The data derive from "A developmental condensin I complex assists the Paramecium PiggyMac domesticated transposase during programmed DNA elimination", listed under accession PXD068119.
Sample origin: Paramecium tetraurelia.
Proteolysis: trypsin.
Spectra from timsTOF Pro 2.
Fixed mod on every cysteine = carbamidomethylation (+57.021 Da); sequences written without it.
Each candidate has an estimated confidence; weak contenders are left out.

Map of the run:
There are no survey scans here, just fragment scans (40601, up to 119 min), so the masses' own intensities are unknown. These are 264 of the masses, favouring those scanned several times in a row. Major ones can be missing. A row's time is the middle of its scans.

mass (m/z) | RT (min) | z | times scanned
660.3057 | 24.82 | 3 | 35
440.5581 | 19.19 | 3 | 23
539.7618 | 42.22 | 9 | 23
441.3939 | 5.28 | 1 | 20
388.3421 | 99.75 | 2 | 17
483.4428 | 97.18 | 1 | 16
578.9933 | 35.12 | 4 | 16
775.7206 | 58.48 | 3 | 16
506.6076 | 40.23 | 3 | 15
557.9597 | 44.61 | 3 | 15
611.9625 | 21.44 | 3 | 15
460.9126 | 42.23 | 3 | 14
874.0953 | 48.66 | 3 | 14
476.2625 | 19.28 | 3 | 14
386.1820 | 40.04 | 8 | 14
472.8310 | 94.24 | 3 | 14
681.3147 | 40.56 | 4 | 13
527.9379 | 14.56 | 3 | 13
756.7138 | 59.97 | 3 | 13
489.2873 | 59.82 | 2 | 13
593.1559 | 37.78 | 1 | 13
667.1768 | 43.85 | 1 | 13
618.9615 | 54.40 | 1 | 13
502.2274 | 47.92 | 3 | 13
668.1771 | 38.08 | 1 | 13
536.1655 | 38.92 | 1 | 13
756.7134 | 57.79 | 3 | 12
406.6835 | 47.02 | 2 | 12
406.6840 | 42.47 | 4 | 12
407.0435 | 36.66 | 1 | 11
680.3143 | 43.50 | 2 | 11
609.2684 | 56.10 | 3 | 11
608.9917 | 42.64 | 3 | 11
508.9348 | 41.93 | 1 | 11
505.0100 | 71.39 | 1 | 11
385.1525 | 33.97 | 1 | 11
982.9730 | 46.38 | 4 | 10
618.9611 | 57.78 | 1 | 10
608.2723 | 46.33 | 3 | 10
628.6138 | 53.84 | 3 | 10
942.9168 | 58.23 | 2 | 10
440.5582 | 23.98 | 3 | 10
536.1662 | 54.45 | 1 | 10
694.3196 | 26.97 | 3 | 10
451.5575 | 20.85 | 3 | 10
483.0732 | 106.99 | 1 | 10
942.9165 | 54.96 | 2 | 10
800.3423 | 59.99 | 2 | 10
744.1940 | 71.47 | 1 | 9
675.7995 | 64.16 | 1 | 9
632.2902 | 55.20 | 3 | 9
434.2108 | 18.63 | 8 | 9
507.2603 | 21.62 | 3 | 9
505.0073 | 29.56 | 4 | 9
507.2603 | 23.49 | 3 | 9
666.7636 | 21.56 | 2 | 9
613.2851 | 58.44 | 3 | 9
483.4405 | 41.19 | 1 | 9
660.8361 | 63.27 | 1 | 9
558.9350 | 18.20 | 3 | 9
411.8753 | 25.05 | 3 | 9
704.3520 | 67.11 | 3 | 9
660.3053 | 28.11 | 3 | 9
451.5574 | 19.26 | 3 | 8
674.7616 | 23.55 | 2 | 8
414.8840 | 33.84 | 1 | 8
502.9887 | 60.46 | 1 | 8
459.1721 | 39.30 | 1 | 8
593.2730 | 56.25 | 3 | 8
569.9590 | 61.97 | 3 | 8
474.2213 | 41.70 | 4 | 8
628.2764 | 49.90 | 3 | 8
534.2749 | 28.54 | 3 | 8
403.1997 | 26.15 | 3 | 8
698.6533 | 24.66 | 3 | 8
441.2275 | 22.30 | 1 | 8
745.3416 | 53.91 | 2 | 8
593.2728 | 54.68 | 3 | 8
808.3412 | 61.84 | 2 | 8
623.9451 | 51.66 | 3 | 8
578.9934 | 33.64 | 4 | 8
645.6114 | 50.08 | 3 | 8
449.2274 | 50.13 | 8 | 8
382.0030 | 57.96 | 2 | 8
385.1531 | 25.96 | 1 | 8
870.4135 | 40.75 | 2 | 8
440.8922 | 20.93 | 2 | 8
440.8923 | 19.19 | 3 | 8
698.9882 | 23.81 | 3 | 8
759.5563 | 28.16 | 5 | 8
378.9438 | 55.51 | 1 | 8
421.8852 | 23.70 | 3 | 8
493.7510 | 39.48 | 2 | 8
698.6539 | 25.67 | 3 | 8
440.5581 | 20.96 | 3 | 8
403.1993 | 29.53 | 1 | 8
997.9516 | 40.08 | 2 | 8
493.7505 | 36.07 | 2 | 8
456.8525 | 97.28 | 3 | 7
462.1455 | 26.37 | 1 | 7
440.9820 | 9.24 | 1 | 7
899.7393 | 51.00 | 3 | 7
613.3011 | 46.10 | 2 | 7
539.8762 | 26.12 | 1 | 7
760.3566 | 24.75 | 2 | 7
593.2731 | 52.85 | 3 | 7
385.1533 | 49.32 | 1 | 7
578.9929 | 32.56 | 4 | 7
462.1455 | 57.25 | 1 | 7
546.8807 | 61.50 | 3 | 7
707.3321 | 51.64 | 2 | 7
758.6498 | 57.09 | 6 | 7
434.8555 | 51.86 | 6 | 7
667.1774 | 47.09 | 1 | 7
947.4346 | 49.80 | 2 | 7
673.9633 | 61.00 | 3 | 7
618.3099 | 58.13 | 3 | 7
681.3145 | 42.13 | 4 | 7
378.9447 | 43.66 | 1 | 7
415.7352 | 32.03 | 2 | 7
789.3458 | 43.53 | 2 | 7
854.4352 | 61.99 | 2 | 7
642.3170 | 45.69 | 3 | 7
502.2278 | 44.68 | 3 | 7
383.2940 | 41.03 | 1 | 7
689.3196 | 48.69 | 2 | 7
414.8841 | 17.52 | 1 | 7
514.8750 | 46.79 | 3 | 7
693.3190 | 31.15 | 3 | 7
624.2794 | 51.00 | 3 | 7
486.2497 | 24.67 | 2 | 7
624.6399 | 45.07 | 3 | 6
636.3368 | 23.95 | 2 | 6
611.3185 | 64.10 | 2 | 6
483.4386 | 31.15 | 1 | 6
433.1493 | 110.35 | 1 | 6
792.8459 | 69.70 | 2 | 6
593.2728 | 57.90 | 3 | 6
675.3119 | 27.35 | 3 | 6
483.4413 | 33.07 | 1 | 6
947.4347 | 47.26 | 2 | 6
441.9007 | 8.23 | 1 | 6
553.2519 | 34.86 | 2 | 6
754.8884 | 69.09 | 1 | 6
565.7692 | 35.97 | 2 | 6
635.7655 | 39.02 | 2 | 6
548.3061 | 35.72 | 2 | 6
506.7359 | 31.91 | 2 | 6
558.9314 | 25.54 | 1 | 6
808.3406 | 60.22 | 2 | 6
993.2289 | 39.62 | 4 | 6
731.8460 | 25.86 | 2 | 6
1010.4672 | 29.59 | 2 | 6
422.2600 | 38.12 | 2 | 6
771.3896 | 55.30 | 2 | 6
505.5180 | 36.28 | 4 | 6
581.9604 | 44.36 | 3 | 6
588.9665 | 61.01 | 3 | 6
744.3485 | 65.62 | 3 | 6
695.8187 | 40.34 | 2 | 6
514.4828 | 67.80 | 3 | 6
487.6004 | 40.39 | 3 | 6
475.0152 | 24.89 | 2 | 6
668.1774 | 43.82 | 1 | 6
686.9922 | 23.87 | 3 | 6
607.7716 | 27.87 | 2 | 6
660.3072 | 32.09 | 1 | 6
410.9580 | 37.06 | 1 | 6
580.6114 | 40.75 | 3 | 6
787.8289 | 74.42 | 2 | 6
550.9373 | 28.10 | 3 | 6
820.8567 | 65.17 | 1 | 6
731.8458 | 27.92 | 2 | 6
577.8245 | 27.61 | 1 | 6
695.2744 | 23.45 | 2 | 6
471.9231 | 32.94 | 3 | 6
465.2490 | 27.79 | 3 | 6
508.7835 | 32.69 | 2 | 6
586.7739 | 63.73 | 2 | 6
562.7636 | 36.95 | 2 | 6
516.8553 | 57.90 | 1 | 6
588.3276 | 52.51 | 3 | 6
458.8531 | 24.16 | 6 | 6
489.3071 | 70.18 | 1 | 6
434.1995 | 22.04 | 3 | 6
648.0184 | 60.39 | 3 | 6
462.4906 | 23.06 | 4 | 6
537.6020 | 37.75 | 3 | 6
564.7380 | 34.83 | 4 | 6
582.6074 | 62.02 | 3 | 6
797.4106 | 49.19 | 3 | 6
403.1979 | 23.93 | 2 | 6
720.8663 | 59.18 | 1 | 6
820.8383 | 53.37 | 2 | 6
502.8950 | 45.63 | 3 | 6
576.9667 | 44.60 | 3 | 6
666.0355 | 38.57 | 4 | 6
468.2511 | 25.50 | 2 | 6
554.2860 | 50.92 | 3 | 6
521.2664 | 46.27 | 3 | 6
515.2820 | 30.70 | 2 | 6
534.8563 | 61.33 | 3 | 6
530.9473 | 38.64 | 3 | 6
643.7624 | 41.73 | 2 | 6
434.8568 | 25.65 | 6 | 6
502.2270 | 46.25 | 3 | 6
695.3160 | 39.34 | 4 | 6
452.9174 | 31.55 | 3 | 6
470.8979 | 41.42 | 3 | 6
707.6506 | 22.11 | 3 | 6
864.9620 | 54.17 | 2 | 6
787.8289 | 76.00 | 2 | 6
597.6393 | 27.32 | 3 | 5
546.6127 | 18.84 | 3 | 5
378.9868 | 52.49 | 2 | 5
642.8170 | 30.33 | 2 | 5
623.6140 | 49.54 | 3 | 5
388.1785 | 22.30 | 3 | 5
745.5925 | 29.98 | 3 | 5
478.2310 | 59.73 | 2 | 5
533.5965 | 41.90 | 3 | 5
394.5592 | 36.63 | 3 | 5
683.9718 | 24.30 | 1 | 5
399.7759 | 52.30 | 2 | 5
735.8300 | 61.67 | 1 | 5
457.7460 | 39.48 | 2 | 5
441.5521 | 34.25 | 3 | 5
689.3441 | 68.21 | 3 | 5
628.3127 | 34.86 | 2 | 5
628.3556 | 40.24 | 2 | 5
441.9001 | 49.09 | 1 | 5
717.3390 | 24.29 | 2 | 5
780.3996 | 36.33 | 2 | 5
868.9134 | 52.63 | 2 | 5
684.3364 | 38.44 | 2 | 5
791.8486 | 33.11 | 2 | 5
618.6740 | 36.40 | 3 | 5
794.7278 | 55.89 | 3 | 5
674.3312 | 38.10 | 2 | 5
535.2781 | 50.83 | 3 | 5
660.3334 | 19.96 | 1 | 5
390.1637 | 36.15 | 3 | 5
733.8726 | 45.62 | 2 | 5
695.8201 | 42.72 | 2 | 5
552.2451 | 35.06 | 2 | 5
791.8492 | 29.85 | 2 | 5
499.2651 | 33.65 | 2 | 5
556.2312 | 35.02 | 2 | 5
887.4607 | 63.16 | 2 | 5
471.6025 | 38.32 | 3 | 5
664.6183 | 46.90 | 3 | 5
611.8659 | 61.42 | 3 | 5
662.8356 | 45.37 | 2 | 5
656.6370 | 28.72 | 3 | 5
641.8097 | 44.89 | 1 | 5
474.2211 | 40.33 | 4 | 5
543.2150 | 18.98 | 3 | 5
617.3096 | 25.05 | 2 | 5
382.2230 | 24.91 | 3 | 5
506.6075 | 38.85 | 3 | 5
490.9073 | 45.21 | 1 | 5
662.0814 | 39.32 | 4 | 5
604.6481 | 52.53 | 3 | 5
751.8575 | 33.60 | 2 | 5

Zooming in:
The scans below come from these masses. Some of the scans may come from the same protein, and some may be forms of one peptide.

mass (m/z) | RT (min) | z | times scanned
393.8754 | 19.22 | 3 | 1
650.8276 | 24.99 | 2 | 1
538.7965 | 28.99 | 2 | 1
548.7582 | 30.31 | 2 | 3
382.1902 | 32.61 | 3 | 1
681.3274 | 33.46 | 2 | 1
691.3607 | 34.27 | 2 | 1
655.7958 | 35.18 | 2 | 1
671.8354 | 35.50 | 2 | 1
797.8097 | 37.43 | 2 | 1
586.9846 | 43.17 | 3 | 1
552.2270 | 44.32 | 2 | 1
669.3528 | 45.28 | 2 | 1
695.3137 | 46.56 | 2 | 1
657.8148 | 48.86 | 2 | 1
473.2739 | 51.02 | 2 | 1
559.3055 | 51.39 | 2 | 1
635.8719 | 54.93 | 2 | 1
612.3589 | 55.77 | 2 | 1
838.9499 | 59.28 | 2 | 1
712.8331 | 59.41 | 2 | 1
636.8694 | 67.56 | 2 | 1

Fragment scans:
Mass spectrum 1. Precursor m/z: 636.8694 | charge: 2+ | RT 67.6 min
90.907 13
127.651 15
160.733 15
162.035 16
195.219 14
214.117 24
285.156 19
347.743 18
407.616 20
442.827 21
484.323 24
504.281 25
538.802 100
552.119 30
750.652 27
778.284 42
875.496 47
Fragment matches: 484.323 (y4), 875.496 (y7 +EYV), 214.117 (b2 +VN), 285.156 (b3 +A)
Best hit: VNALEYVVIPR
Confidence: good
Alternatives: nothing close
Protein: Vacuolar ATP synthase subunit D (GSPATT00024914001, A0EA65)

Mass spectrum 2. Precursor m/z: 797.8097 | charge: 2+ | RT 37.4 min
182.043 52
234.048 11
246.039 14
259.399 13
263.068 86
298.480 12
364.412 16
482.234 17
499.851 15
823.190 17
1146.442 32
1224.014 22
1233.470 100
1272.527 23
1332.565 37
Fragment matches: 482.234 (y4), 1146.442 (y9), 1233.470 (y10 +S), 263.068 (b2 +DM[+15.9949])
Best hit: DM[+15.9949]VSACCCLYGSR
Confidence: good
Alternatives: nothing close
Protein: Fructose-bisphosphatase (GSPATT00020120001, A0DTS1)

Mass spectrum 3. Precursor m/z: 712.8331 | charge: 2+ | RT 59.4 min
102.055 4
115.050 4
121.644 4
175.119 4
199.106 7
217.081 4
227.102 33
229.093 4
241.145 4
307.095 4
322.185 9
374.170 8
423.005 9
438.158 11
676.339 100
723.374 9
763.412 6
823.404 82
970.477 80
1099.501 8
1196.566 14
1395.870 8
Fragment matches: 175.119 (y1 +R), 322.185 (y2 +F), 676.339 (y5 +PQE), 823.404 (y6 +F), 970.477 (y7 +F), 1099.501 (y8 +E), 1196.566 (y9 +P), 115.050 (b2 +GG), 229.093 (b3 +N), 438.158 (b5-NH3), 199.106 (internal-PE-CO), 227.102 (internal-PE), 374.170 (internal-PEF), 102.055 (immonium E)
Best hit: GGNPEFFPQEFR
Confidence: firm
Alternatives: nothing close
Protein: non-specific serine/threonine protein kinase (GSPATT00037143001, A0CC42)

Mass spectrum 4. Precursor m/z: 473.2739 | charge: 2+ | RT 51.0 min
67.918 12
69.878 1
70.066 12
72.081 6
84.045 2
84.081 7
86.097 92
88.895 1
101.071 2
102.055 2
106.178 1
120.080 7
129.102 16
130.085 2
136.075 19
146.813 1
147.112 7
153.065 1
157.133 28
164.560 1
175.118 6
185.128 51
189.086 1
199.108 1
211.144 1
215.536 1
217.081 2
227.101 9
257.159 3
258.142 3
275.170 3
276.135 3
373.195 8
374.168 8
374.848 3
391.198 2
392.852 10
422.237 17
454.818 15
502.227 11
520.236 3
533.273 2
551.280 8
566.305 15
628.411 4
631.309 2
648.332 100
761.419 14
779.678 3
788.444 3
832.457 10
Fragment matches: 147.112 (y1 +K), 275.170 (y2 +Q), 422.237 (y3 +F), 551.280 (y4 +E), 648.332 (y5 +P), 761.419 (y6 +L), 832.457 (y7 +A), 185.128 (b2 +LA), 129.102 (y1-H2O), 130.085 (y1-NH3), 257.159 (y2-H2O), 258.142 (y2-NH3), 533.273 (y4-H2O), 631.309 (y5-NH3), 157.133 (a2), 199.108 (internal-PE-CO), 211.144 (internal-LP), 227.101 (internal-PE), 276.135 (internal-FQ), 374.168 (internal-PEF), 502.227 (internal-PEFQ), 70.066 (immonium P), 84.045 (immonium E-H2O), 84.081 (immonium K-NH3), 86.097 (immonium L/I), 101.071 (immonium Q), 102.055 (immonium E), 120.080 (immonium F)
Best hit: LALPEFQK
Confidence: firm
Alternatives: nothing close
Protein: Uncharacterized protein (GSPATT00015321001, A0DBK8)

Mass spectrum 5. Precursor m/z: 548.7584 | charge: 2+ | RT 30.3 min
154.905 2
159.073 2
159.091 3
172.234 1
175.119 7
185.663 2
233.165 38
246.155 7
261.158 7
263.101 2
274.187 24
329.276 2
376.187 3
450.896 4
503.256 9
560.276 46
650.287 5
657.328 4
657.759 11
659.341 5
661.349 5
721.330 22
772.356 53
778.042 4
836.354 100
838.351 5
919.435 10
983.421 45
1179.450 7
Fragment matches: 175.119 (y1 +R), 721.330 (y6), 836.354 (y7 +D), 983.421 (y8 +F), 261.158 (b2 +LF), 376.187 (b3 +D), 657.328 (b6-H2O), 233.165 (a2), 263.101 (internal-FD)
Best hit: LFDGIESCR
Confidence: fair
Alternatives: nothing close
Protein: Transmembrane protein (GSPATT00005891001, A0BZS2), if the peptide is right

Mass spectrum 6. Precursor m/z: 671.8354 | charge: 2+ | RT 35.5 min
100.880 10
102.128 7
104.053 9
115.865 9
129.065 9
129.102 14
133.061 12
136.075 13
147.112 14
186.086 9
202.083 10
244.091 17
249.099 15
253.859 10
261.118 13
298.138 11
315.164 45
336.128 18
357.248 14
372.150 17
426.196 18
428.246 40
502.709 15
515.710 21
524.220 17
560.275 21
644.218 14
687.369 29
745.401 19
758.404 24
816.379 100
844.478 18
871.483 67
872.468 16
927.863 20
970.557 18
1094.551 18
Fragment matches: 147.112 (y1 +K), 745.401 (y6), 844.478 (y7 +V), 1094.551 (y9 +SY), 249.099 (b2 +[-17.0265]-QH), 336.128 (b3 +S), 129.102 (y1-H2O), 136.075 (immonium Y)
Best hit: [-17.0265]-QHSYVIVEEQK
Confidence: firm
Alternatives: nothing close
Protein: Chromo domain-containing protein (GSPATT00003624001, A0E644)

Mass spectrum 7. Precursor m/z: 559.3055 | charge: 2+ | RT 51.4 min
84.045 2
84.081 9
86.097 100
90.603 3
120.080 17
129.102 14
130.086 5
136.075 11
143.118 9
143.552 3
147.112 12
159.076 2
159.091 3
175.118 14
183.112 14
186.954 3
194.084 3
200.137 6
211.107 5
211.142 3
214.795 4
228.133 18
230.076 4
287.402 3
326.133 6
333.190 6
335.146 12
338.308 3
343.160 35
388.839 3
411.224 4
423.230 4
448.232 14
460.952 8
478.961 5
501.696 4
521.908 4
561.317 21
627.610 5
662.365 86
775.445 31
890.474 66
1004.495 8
Fragment matches: 175.118 (y1 +R), 335.146 (y2 +C), 448.232 (y3 +I), 561.317 (y4 +L), 662.365 (y5 +T), 775.445 (y6 +L), 890.474 (y7 +D), 228.133 (b2 +LN), 343.160 (b3 +D), 211.107 (b2-NH3), 326.133 (b3-NH3), 200.137 (a2), 230.076 (internal-ND), 86.097 (immonium L/I)
Best hit: LNDLTLICR
Confidence: firm
Alternatives: nothing close
Protein: a variant or close relative of Serine/threonine-protein phosphatase (GSPATT00005882001, A0BZR3)

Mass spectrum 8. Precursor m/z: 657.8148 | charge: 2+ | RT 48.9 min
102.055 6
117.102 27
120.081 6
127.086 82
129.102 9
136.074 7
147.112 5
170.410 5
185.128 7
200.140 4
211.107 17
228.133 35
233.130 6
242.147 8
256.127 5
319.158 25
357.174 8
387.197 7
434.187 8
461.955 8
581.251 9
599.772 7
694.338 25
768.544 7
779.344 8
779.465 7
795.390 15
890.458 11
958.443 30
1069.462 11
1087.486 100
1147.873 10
Fragment matches: 147.112 (y1 +K), 319.158 (y3 +GD), 434.187 (y4 +D), 581.251 (y5 +F), 694.338 (y6 +L), 795.390 (y7 +T), 958.443 (y8 +Y), 1087.486 (y9 +E), 228.133 (b2 +VQ), 357.174 (b3 +E), 129.102 (y1-H2O), 1069.462 (y9-H2O), 599.772 (y10-NH3 2+), 211.107 (b2-NH3), 200.140 (a2), 102.055 (immonium E), 120.081 (immonium F), 136.074 (immonium Y)
Best hit: VQEYTLFDGDK
Confidence: firm
Alternatives: nothing close
Protein: Fructose-bisphosphatase (GSPATT00020120001, A0DTS1)

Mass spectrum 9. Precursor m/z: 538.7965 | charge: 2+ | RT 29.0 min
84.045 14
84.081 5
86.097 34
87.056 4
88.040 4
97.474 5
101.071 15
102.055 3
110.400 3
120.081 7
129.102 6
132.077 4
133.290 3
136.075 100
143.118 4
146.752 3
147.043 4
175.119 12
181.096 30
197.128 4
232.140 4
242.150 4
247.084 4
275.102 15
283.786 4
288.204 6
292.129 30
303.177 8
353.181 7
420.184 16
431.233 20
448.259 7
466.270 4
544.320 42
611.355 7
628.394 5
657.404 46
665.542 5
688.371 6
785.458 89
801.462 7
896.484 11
Fragment matches: 175.119 (y1 +R), 232.140 (y2 +G), 303.177 (y3 +A), 431.233 (y4 +Q), 544.320 (y5 +L), 657.404 (y6 +I), 785.458 (y7 +Q), 292.129 (b2 +YQ), 420.184 (b3 +Q), 896.484 (y8-NH3), 275.102 (b2-NH3), 242.150 (internal-QI), 84.045 (immonium Q-NH3), 86.097 (immonium L/I), 101.071 (immonium Q), 136.075 (immonium Y)
Best hit: YQQILQAGR
Confidence: firm
Alternatives: nothing close
Protein: LisH domain-containing protein ARMC9 (GSPATT00001303001, A0CWD4)

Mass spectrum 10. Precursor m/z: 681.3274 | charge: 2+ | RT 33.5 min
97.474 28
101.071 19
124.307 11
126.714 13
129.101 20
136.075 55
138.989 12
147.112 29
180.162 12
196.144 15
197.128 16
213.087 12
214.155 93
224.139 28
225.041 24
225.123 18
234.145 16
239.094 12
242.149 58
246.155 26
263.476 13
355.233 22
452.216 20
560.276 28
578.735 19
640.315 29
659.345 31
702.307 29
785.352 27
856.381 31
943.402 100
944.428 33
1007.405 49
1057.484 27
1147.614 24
Fragment matches: 147.112 (y1 +K), 234.145 (y2 +S), 452.216 (y4 +M[+15.9949]A), 702.307 (y6 +SY), 1007.405 (y9 +SAM[+15.9949]), 242.149 (b2 +QL), 355.233 (b3 +L), 1057.484 (b9), 129.101 (y1-H2O), 785.352 (y7-CH4SO), 856.381 (y8-CH4SO), 224.139 (b2-H2O), 225.123 (b2-NH3), 101.071 (a1), 214.155 (a2), 136.075 (immonium Y)
Best hit: QLLSAM[+15.9949]SYM[+15.9949]ASK
Confidence: good
Alternatives: nothing close
Protein: non-specific serine/threonine protein kinase (GSPATT00037143001, A0CC42)

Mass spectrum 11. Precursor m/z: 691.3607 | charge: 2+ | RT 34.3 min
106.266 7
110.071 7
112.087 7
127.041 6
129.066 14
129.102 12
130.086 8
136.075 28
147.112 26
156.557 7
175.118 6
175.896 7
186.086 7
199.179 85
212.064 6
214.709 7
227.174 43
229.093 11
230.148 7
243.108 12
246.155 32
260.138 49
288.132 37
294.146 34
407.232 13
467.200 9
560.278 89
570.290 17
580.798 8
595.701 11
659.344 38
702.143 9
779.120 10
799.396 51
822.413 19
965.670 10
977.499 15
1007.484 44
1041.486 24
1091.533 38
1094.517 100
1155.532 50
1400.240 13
Fragment matches: 147.112 (y1 +K), 294.146 (y2 +M[+15.9949]), 407.232 (y3 +L), 570.290 (y4 +Y), 799.396 (y6 +TQ), 1041.486 (y8 +NQ), 1155.532 (y9 +N), 227.174 (b2 +IL), 129.102 (y1-H2O), 130.086 (y1-NH3), 230.148 (y2-CH4SO), 977.499 (y8-CH4SO), 199.179 (a2), 136.075 (immonium Y)
Best hit: ILNNQTQYLM[+15.9949]K
Confidence: firm
Alternatives: nothing close
Protein: Chromo domain-containing protein (GSPATT00003624001, A0E644)

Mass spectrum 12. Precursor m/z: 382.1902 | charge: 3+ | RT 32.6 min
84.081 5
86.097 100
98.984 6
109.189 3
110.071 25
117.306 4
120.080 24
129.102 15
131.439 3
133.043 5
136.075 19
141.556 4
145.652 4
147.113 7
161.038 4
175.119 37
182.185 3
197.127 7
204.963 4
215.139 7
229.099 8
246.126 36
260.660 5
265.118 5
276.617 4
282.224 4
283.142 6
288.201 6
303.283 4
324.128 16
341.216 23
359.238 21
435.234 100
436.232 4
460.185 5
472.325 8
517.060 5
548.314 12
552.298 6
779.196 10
Fragment matches: 175.119 (y1 +R), 435.234 (y3 +PY), 548.314 (y4 +I), 460.185 (b4), 133.043 (a1), 246.126 (a2), 324.128 (internal-ADH), 86.097 (immonium L/I), 110.071 (immonium H), 136.075 (immonium Y)
Best hit: CIADHIPYR
Confidence: fair
Alternatives: nothing close
Protein: Fructose-bisphosphatase (GSPATT00020120001, A0DTS1), if the peptide is right

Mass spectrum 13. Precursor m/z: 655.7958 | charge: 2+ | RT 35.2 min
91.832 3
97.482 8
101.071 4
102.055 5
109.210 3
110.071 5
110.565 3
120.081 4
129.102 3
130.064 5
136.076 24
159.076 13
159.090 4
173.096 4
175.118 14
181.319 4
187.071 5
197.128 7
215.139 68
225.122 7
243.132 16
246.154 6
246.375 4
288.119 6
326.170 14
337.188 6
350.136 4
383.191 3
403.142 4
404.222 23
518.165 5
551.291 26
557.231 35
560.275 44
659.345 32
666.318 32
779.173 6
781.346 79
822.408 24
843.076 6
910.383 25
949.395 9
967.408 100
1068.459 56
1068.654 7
Fragment matches: 175.118 (y1 +R), 404.222 (y3 +TQ), 551.291 (y4 +F), 666.318 (y5 +D), 781.346 (y6 +D), 910.383 (y7 +E), 967.408 (y8 +G), 1068.459 (y9 +T), 243.132 (b2 +EL), 949.395 (y8-H2O), 225.122 (b2-H2O), 326.170 (b3-H2O), 383.191 (b4-H2O), 102.055 (a1), 215.139 (a2), 159.076 (internal-TG), 187.071 (internal-GE), 288.119 (internal-TGE), 403.142 (internal-TGED), 101.071 (immonium Q), 120.081 (immonium F)
Best hit: ELTGEDDFTQR
Confidence: firm
Alternatives: nothing close
Protein: Uncharacterized protein (GSPATT00015321001, A0DBK8)

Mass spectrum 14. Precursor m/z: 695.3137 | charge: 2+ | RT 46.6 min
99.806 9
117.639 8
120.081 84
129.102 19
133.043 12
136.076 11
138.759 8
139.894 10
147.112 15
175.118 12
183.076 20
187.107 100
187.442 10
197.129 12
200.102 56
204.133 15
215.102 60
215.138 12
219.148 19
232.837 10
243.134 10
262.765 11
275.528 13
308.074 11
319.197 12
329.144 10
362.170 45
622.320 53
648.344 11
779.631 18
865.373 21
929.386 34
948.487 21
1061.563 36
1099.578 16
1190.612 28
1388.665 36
Fragment matches: 147.112 (y1 +K), 204.133 (y2 +G), 622.320 (y6), 929.386 (y8 +CM[+15.9949]), 215.102 (b2 +DV), 362.170 (b3 +F), 129.102 (y1-H2O), 187.107 (a2), 308.074 (internal-CM[+15.9949]), 120.081 (immonium F), 133.043 (immonium C(cam)), 136.076 (immonium Y)
Best hit: DVFVCM[+15.9949]PTGYGK
Confidence: firm
Alternatives: nothing close
Protein: ATP-dependent DNA helicase (GSPATT00035858001, A0C7G1)

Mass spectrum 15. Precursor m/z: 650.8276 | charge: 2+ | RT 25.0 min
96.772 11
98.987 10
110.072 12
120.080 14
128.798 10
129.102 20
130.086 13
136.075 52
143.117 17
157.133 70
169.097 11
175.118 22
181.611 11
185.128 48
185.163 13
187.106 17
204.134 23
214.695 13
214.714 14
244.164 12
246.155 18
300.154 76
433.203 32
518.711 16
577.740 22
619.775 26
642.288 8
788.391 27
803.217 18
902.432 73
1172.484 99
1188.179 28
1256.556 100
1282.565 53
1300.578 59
Fragment matches: 204.134 (y2 +GK), 433.203 (y4 +ND), 788.391 (y7 +NQL), 902.432 (y8 +N), 185.128 (b2 +LA), 300.154 (b3 +D), 129.102 (y1-H2O), 130.086 (y1-NH3), 187.106 (y2-NH3), 157.133 (a2)
Best hit: LADVNNQLNDGK
Confidence: firm
Alternatives: nothing close
Protein: RRM domain-containing protein (GSPATT00005387001, A0BQ19)

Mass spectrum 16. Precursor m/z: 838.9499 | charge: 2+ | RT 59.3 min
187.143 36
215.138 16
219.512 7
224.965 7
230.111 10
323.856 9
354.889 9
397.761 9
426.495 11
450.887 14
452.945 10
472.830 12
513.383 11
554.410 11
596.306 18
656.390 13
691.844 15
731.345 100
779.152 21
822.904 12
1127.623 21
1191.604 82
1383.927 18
Fragment matches: 656.390 (y6), 1191.604 (y11), 596.306 (y11 2+), 215.138 (b2 +TI), 187.143 (a2)
Best hit: TILGTPGYM[+15.9949]APEIVAK
Confidence: tentative
Alternatives: nothing close
Protein: non-specific serine/threonine protein kinase (GSPATT00037143001, A0CC42), if the peptide is right

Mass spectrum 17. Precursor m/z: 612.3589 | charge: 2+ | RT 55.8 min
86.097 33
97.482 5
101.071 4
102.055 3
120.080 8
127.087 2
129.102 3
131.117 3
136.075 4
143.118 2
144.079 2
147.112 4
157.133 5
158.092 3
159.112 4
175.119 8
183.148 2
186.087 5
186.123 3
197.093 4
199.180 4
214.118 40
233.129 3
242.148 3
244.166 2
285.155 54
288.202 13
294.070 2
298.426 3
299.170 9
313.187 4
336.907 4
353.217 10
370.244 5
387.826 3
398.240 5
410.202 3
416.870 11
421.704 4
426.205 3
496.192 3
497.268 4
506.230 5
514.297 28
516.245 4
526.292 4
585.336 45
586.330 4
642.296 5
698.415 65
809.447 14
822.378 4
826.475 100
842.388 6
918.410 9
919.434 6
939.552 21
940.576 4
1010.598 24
Fragment matches: 175.119 (y1 +R), 288.202 (y2 +L), 514.297 (y4 +PE), 585.336 (y5 +A), 698.415 (y6 +I), 826.475 (y7 +Q), 939.552 (y8 +L), 1010.598 (y9 +A), 214.118 (b2 +VN), 285.155 (b3 +A), 398.240 (b4 +L), 526.292 (b5 +Q), 158.092 (y1-NH3), 497.268 (y4-NH3), 809.447 (y7-NH3), 197.093 (b2-NH3), 186.123 (a2), 370.244 (a4), 186.087 (internal-NA), 242.148 (internal-LQ), 299.170 (internal-NAL), 313.187 (internal-ALQ), 86.097 (immonium L/I), 101.071 (immonium Q), 102.055 (immonium E)
Best hit: VNALQIAPELR
Confidence: firm
Alternatives: nothing close
Protein: LisH domain-containing protein ARMC9 (GSPATT00001303001, A0CWD4)

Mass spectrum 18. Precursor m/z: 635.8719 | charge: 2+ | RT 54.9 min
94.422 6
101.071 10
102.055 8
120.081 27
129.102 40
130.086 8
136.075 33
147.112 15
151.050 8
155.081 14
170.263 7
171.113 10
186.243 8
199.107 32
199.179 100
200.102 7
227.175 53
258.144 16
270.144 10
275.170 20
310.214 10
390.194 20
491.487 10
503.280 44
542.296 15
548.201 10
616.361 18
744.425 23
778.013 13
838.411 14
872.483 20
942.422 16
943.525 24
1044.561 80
Fragment matches: 147.112 (y1 +K), 275.170 (y2 +Q), 390.194 (y3 +D), 503.280 (y4 +L), 616.361 (y5 +I), 744.425 (y6 +Q), 872.483 (y7 +Q), 943.525 (y8 +A), 1044.561 (y9 +T), 227.175 (b2 +LL), 129.102 (y1-H2O), 130.086 (y1-NH3), 258.144 (y2-NH3), 310.214 (b3-H2O), 199.179 (a2), 200.102 (internal-AQ), 101.071 (immonium Q)
Best hit: LLTAQQILDQK
Confidence: firm
Alternatives: nothing close
Protein: ATP-dependent DNA helicase (GSPATT00035858001, A0C7G1)

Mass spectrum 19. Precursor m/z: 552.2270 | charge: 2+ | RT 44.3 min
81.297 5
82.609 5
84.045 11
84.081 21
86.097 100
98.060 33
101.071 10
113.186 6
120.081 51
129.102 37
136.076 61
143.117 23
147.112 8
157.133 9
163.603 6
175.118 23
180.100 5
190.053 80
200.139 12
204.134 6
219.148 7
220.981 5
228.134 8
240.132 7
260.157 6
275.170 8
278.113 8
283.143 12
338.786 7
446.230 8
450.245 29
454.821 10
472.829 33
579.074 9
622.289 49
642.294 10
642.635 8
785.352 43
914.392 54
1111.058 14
Fragment matches: 175.118 (y1 +R), 450.245 (y3 +FQ), 283.143 (y4 2+ +D), 622.289 (y5 +G), 785.352 (y6 +Y), 914.392 (y7 +E), 190.053 (b1 +[+42.0106]-M[+15.9949]), 84.045 (immonium E-H2O), 101.071 (immonium Q), 120.081 (immonium F), 136.076 (immonium Y)
Best hit: [+42.0106]-M[+15.9949]EYGDFQR
Confidence: firm
Alternatives: nothing close
Protein: ATP-dependent DNA helicase (GSPATT00035858001, A0C7G1)

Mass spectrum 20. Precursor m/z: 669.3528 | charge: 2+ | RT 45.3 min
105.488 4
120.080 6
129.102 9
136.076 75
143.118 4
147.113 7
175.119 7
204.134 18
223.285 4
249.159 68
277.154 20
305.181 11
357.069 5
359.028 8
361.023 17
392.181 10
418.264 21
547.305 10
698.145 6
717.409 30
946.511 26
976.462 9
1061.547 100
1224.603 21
Fragment matches: 147.113 (y1 +K), 204.134 (y2 +G), 305.181 (y3 +T), 418.264 (y4 +L), 547.305 (y5 +E), 717.409 (y7 +GI), 946.511 (y9 +TQ), 1061.547 (y10 +D), 1224.603 (y11 +Y), 277.154 (b2 +IY), 392.181 (b3 +D), 129.102 (y1-H2O), 249.159 (a2), 136.076 (immonium Y)
Best hit: IYDTQGIELTGK
Confidence: firm
Alternatives: nothing close
Protein: Uncharacterized protein (GSPATT00020364001, A0DUH5)

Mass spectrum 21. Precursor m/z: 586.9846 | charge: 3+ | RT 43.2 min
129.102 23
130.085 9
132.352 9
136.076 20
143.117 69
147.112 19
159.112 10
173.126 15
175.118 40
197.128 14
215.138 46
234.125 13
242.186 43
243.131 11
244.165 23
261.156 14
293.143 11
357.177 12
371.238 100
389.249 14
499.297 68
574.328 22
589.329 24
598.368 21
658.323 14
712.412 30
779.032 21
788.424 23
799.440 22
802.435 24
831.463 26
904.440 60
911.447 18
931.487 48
Fragment matches: 175.118 (y1 +R), 371.238 (y3 +PV), 499.297 (y4 +Q), 598.368 (y5 +V), 712.412 (y6 +N), 799.440 (y7 +S), 589.329 (b5), 831.463 (b7 +LE), 911.447 (y8-NH3)
Best hit: AKEIFLEESNVQPVR
Confidence: firm
Alternatives: nothing close
Protein: Serine/threonine-protein phosphatase (GSPATT00005882001, A0BZR3)

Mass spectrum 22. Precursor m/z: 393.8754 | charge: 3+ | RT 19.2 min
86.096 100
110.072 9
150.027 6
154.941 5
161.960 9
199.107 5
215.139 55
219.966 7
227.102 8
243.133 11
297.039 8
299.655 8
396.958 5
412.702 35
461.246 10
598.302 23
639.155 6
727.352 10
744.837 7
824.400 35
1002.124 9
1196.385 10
Fragment matches: 461.246 (y4), 598.302 (y5 +H), 299.655 (y5 2+), 727.352 (y6 +E), 824.400 (y7 +P), 412.702 (y7 2+), 243.133 (b2 +IE), 215.139 (a2), 199.107 (internal-PE-CO), 227.102 (internal-PE), 86.096 (immonium L/I), 110.072 (immonium H)
Best hit: IEIPEHTANR
Confidence: firm
Alternatives: nothing close
Protein: RRM domain-containing protein (GSPATT00005387001, A0BQ19)

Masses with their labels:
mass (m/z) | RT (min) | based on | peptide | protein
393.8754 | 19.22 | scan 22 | IEIPEHTANR | RRM domain-containing protein (A0BQ19)
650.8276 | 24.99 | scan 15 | LADVNNQLNDGK | RRM domain-containing protein (A0BQ19)
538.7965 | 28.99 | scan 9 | YQQILQAGR | LisH domain-containing protein ARMC9 (A0CWD4)
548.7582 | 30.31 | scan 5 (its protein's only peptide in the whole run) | LFDGIESCR (uncertain) | Transmembrane protein (A0BZS2), if the peptide is right (rests on one peptide)
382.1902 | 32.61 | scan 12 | CIADHIPYR (uncertain) | Fructose-bisphosphatase (A0DTS1), if the peptide is right
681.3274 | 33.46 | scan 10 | QLLSAM[+15.9949]SYM[+15.9949]ASK | non-specific serine/threonine protein kinase (A0CC42)
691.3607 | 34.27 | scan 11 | ILNNQTQYLM[+15.9949]K | Chromo domain-containing protein (A0E644)
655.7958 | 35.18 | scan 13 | ELTGEDDFTQR | Uncharacterized protein (A0DBK8)
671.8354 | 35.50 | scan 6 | [-17.0265]-QHSYVIVEEQK | Chromo domain-containing protein (A0E644)
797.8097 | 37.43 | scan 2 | DM[+15.9949]VSACCCLYGSR | Fructose-bisphosphatase (A0DTS1)
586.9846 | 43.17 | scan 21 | AKEIFLEESNVQPVR | Serine/threonine-protein phosphatase (A0BZR3)
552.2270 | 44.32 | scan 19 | [+42.0106]-M[+15.9949]EYGDFQR | ATP-dependent DNA helicase (A0C7G1)
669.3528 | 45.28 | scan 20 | IYDTQGIELTGK | Uncharacterized protein (A0DUH5)
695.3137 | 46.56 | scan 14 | DVFVCM[+15.9949]PTGYGK | ATP-dependent DNA helicase (A0C7G1)
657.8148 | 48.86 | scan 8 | VQEYTLFDGDK | Fructose-bisphosphatase (A0DTS1)
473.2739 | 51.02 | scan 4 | LALPEFQK | Uncharacterized protein (A0DBK8)
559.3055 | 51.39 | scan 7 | LNDLTLICR | a variant or close relative of Serine/threonine-protein phosphatase (A0BZR3)
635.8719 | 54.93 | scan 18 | LLTAQQILDQK | ATP-dependent DNA helicase (A0C7G1)
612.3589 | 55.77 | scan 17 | VNALQIAPELR | LisH domain-containing protein ARMC9 (A0CWD4)
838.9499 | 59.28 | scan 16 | TILGTPGYM[+15.9949]APEIVAK (uncertain) | non-specific serine/threonine protein kinase (A0CC42), if the peptide is right
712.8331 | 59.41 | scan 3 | GGNPEFFPQEFR | non-specific serine/threonine protein kinase (A0CC42)
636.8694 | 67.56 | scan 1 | VNALEYVVIPR | Vacuolar ATP synthase subunit D (A0EA65)

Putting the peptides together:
- Scans 2 and 8: 2 peptides of Fructose-bisphosphatase (GSPATT00020120001, A0DTS1). These scans cover residues 186-198 and 211-221 of its 366 residues. Scan 12 may belong here too.
- Scans 3 and 10: 2 peptides of non-specific serine/threonine protein kinase (GSPATT00037143001, A0CC42). These scans cover residues 129-140 and 250-261 of its 472 residues. Scan 16 may belong here too.
- Scans 4 and 13: 2 peptides of Uncharacterized protein (GSPATT00015321001, A0DBK8). These scans cover residues 83-90 and 147-157 of its 339 residues.
- Scans 6 and 11: 2 peptides of Chromo domain-containing protein (GSPATT00003624001, A0E644). These scans cover residues 25-35 and 216-226 of its 334 residues.
- Scans 7 and 21: 2 peptides of Serine/threonine-protein phosphatase (GSPATT00005882001, A0BZR3) or of its close relatives.
- Scans 9 and 17: 2 peptides of LisH domain-containing protein ARMC9 (GSPATT00001303001, A0CWD4). These scans cover residues 97-105 and 193-203 of its 482 residues.
- Scans 14, 18 and 19: 3 peptides of ATP-dependent DNA helicase (GSPATT00035858001, A0C7G1). These scans cover residues 1-8, 107-118 and 166-176 of its 889 residues.
- Scans 15 and 22: 2 peptides of RRM domain-containing protein (GSPATT00005387001, A0BQ19). These scans cover residues 108-117 and 151-162 of its 344 residues.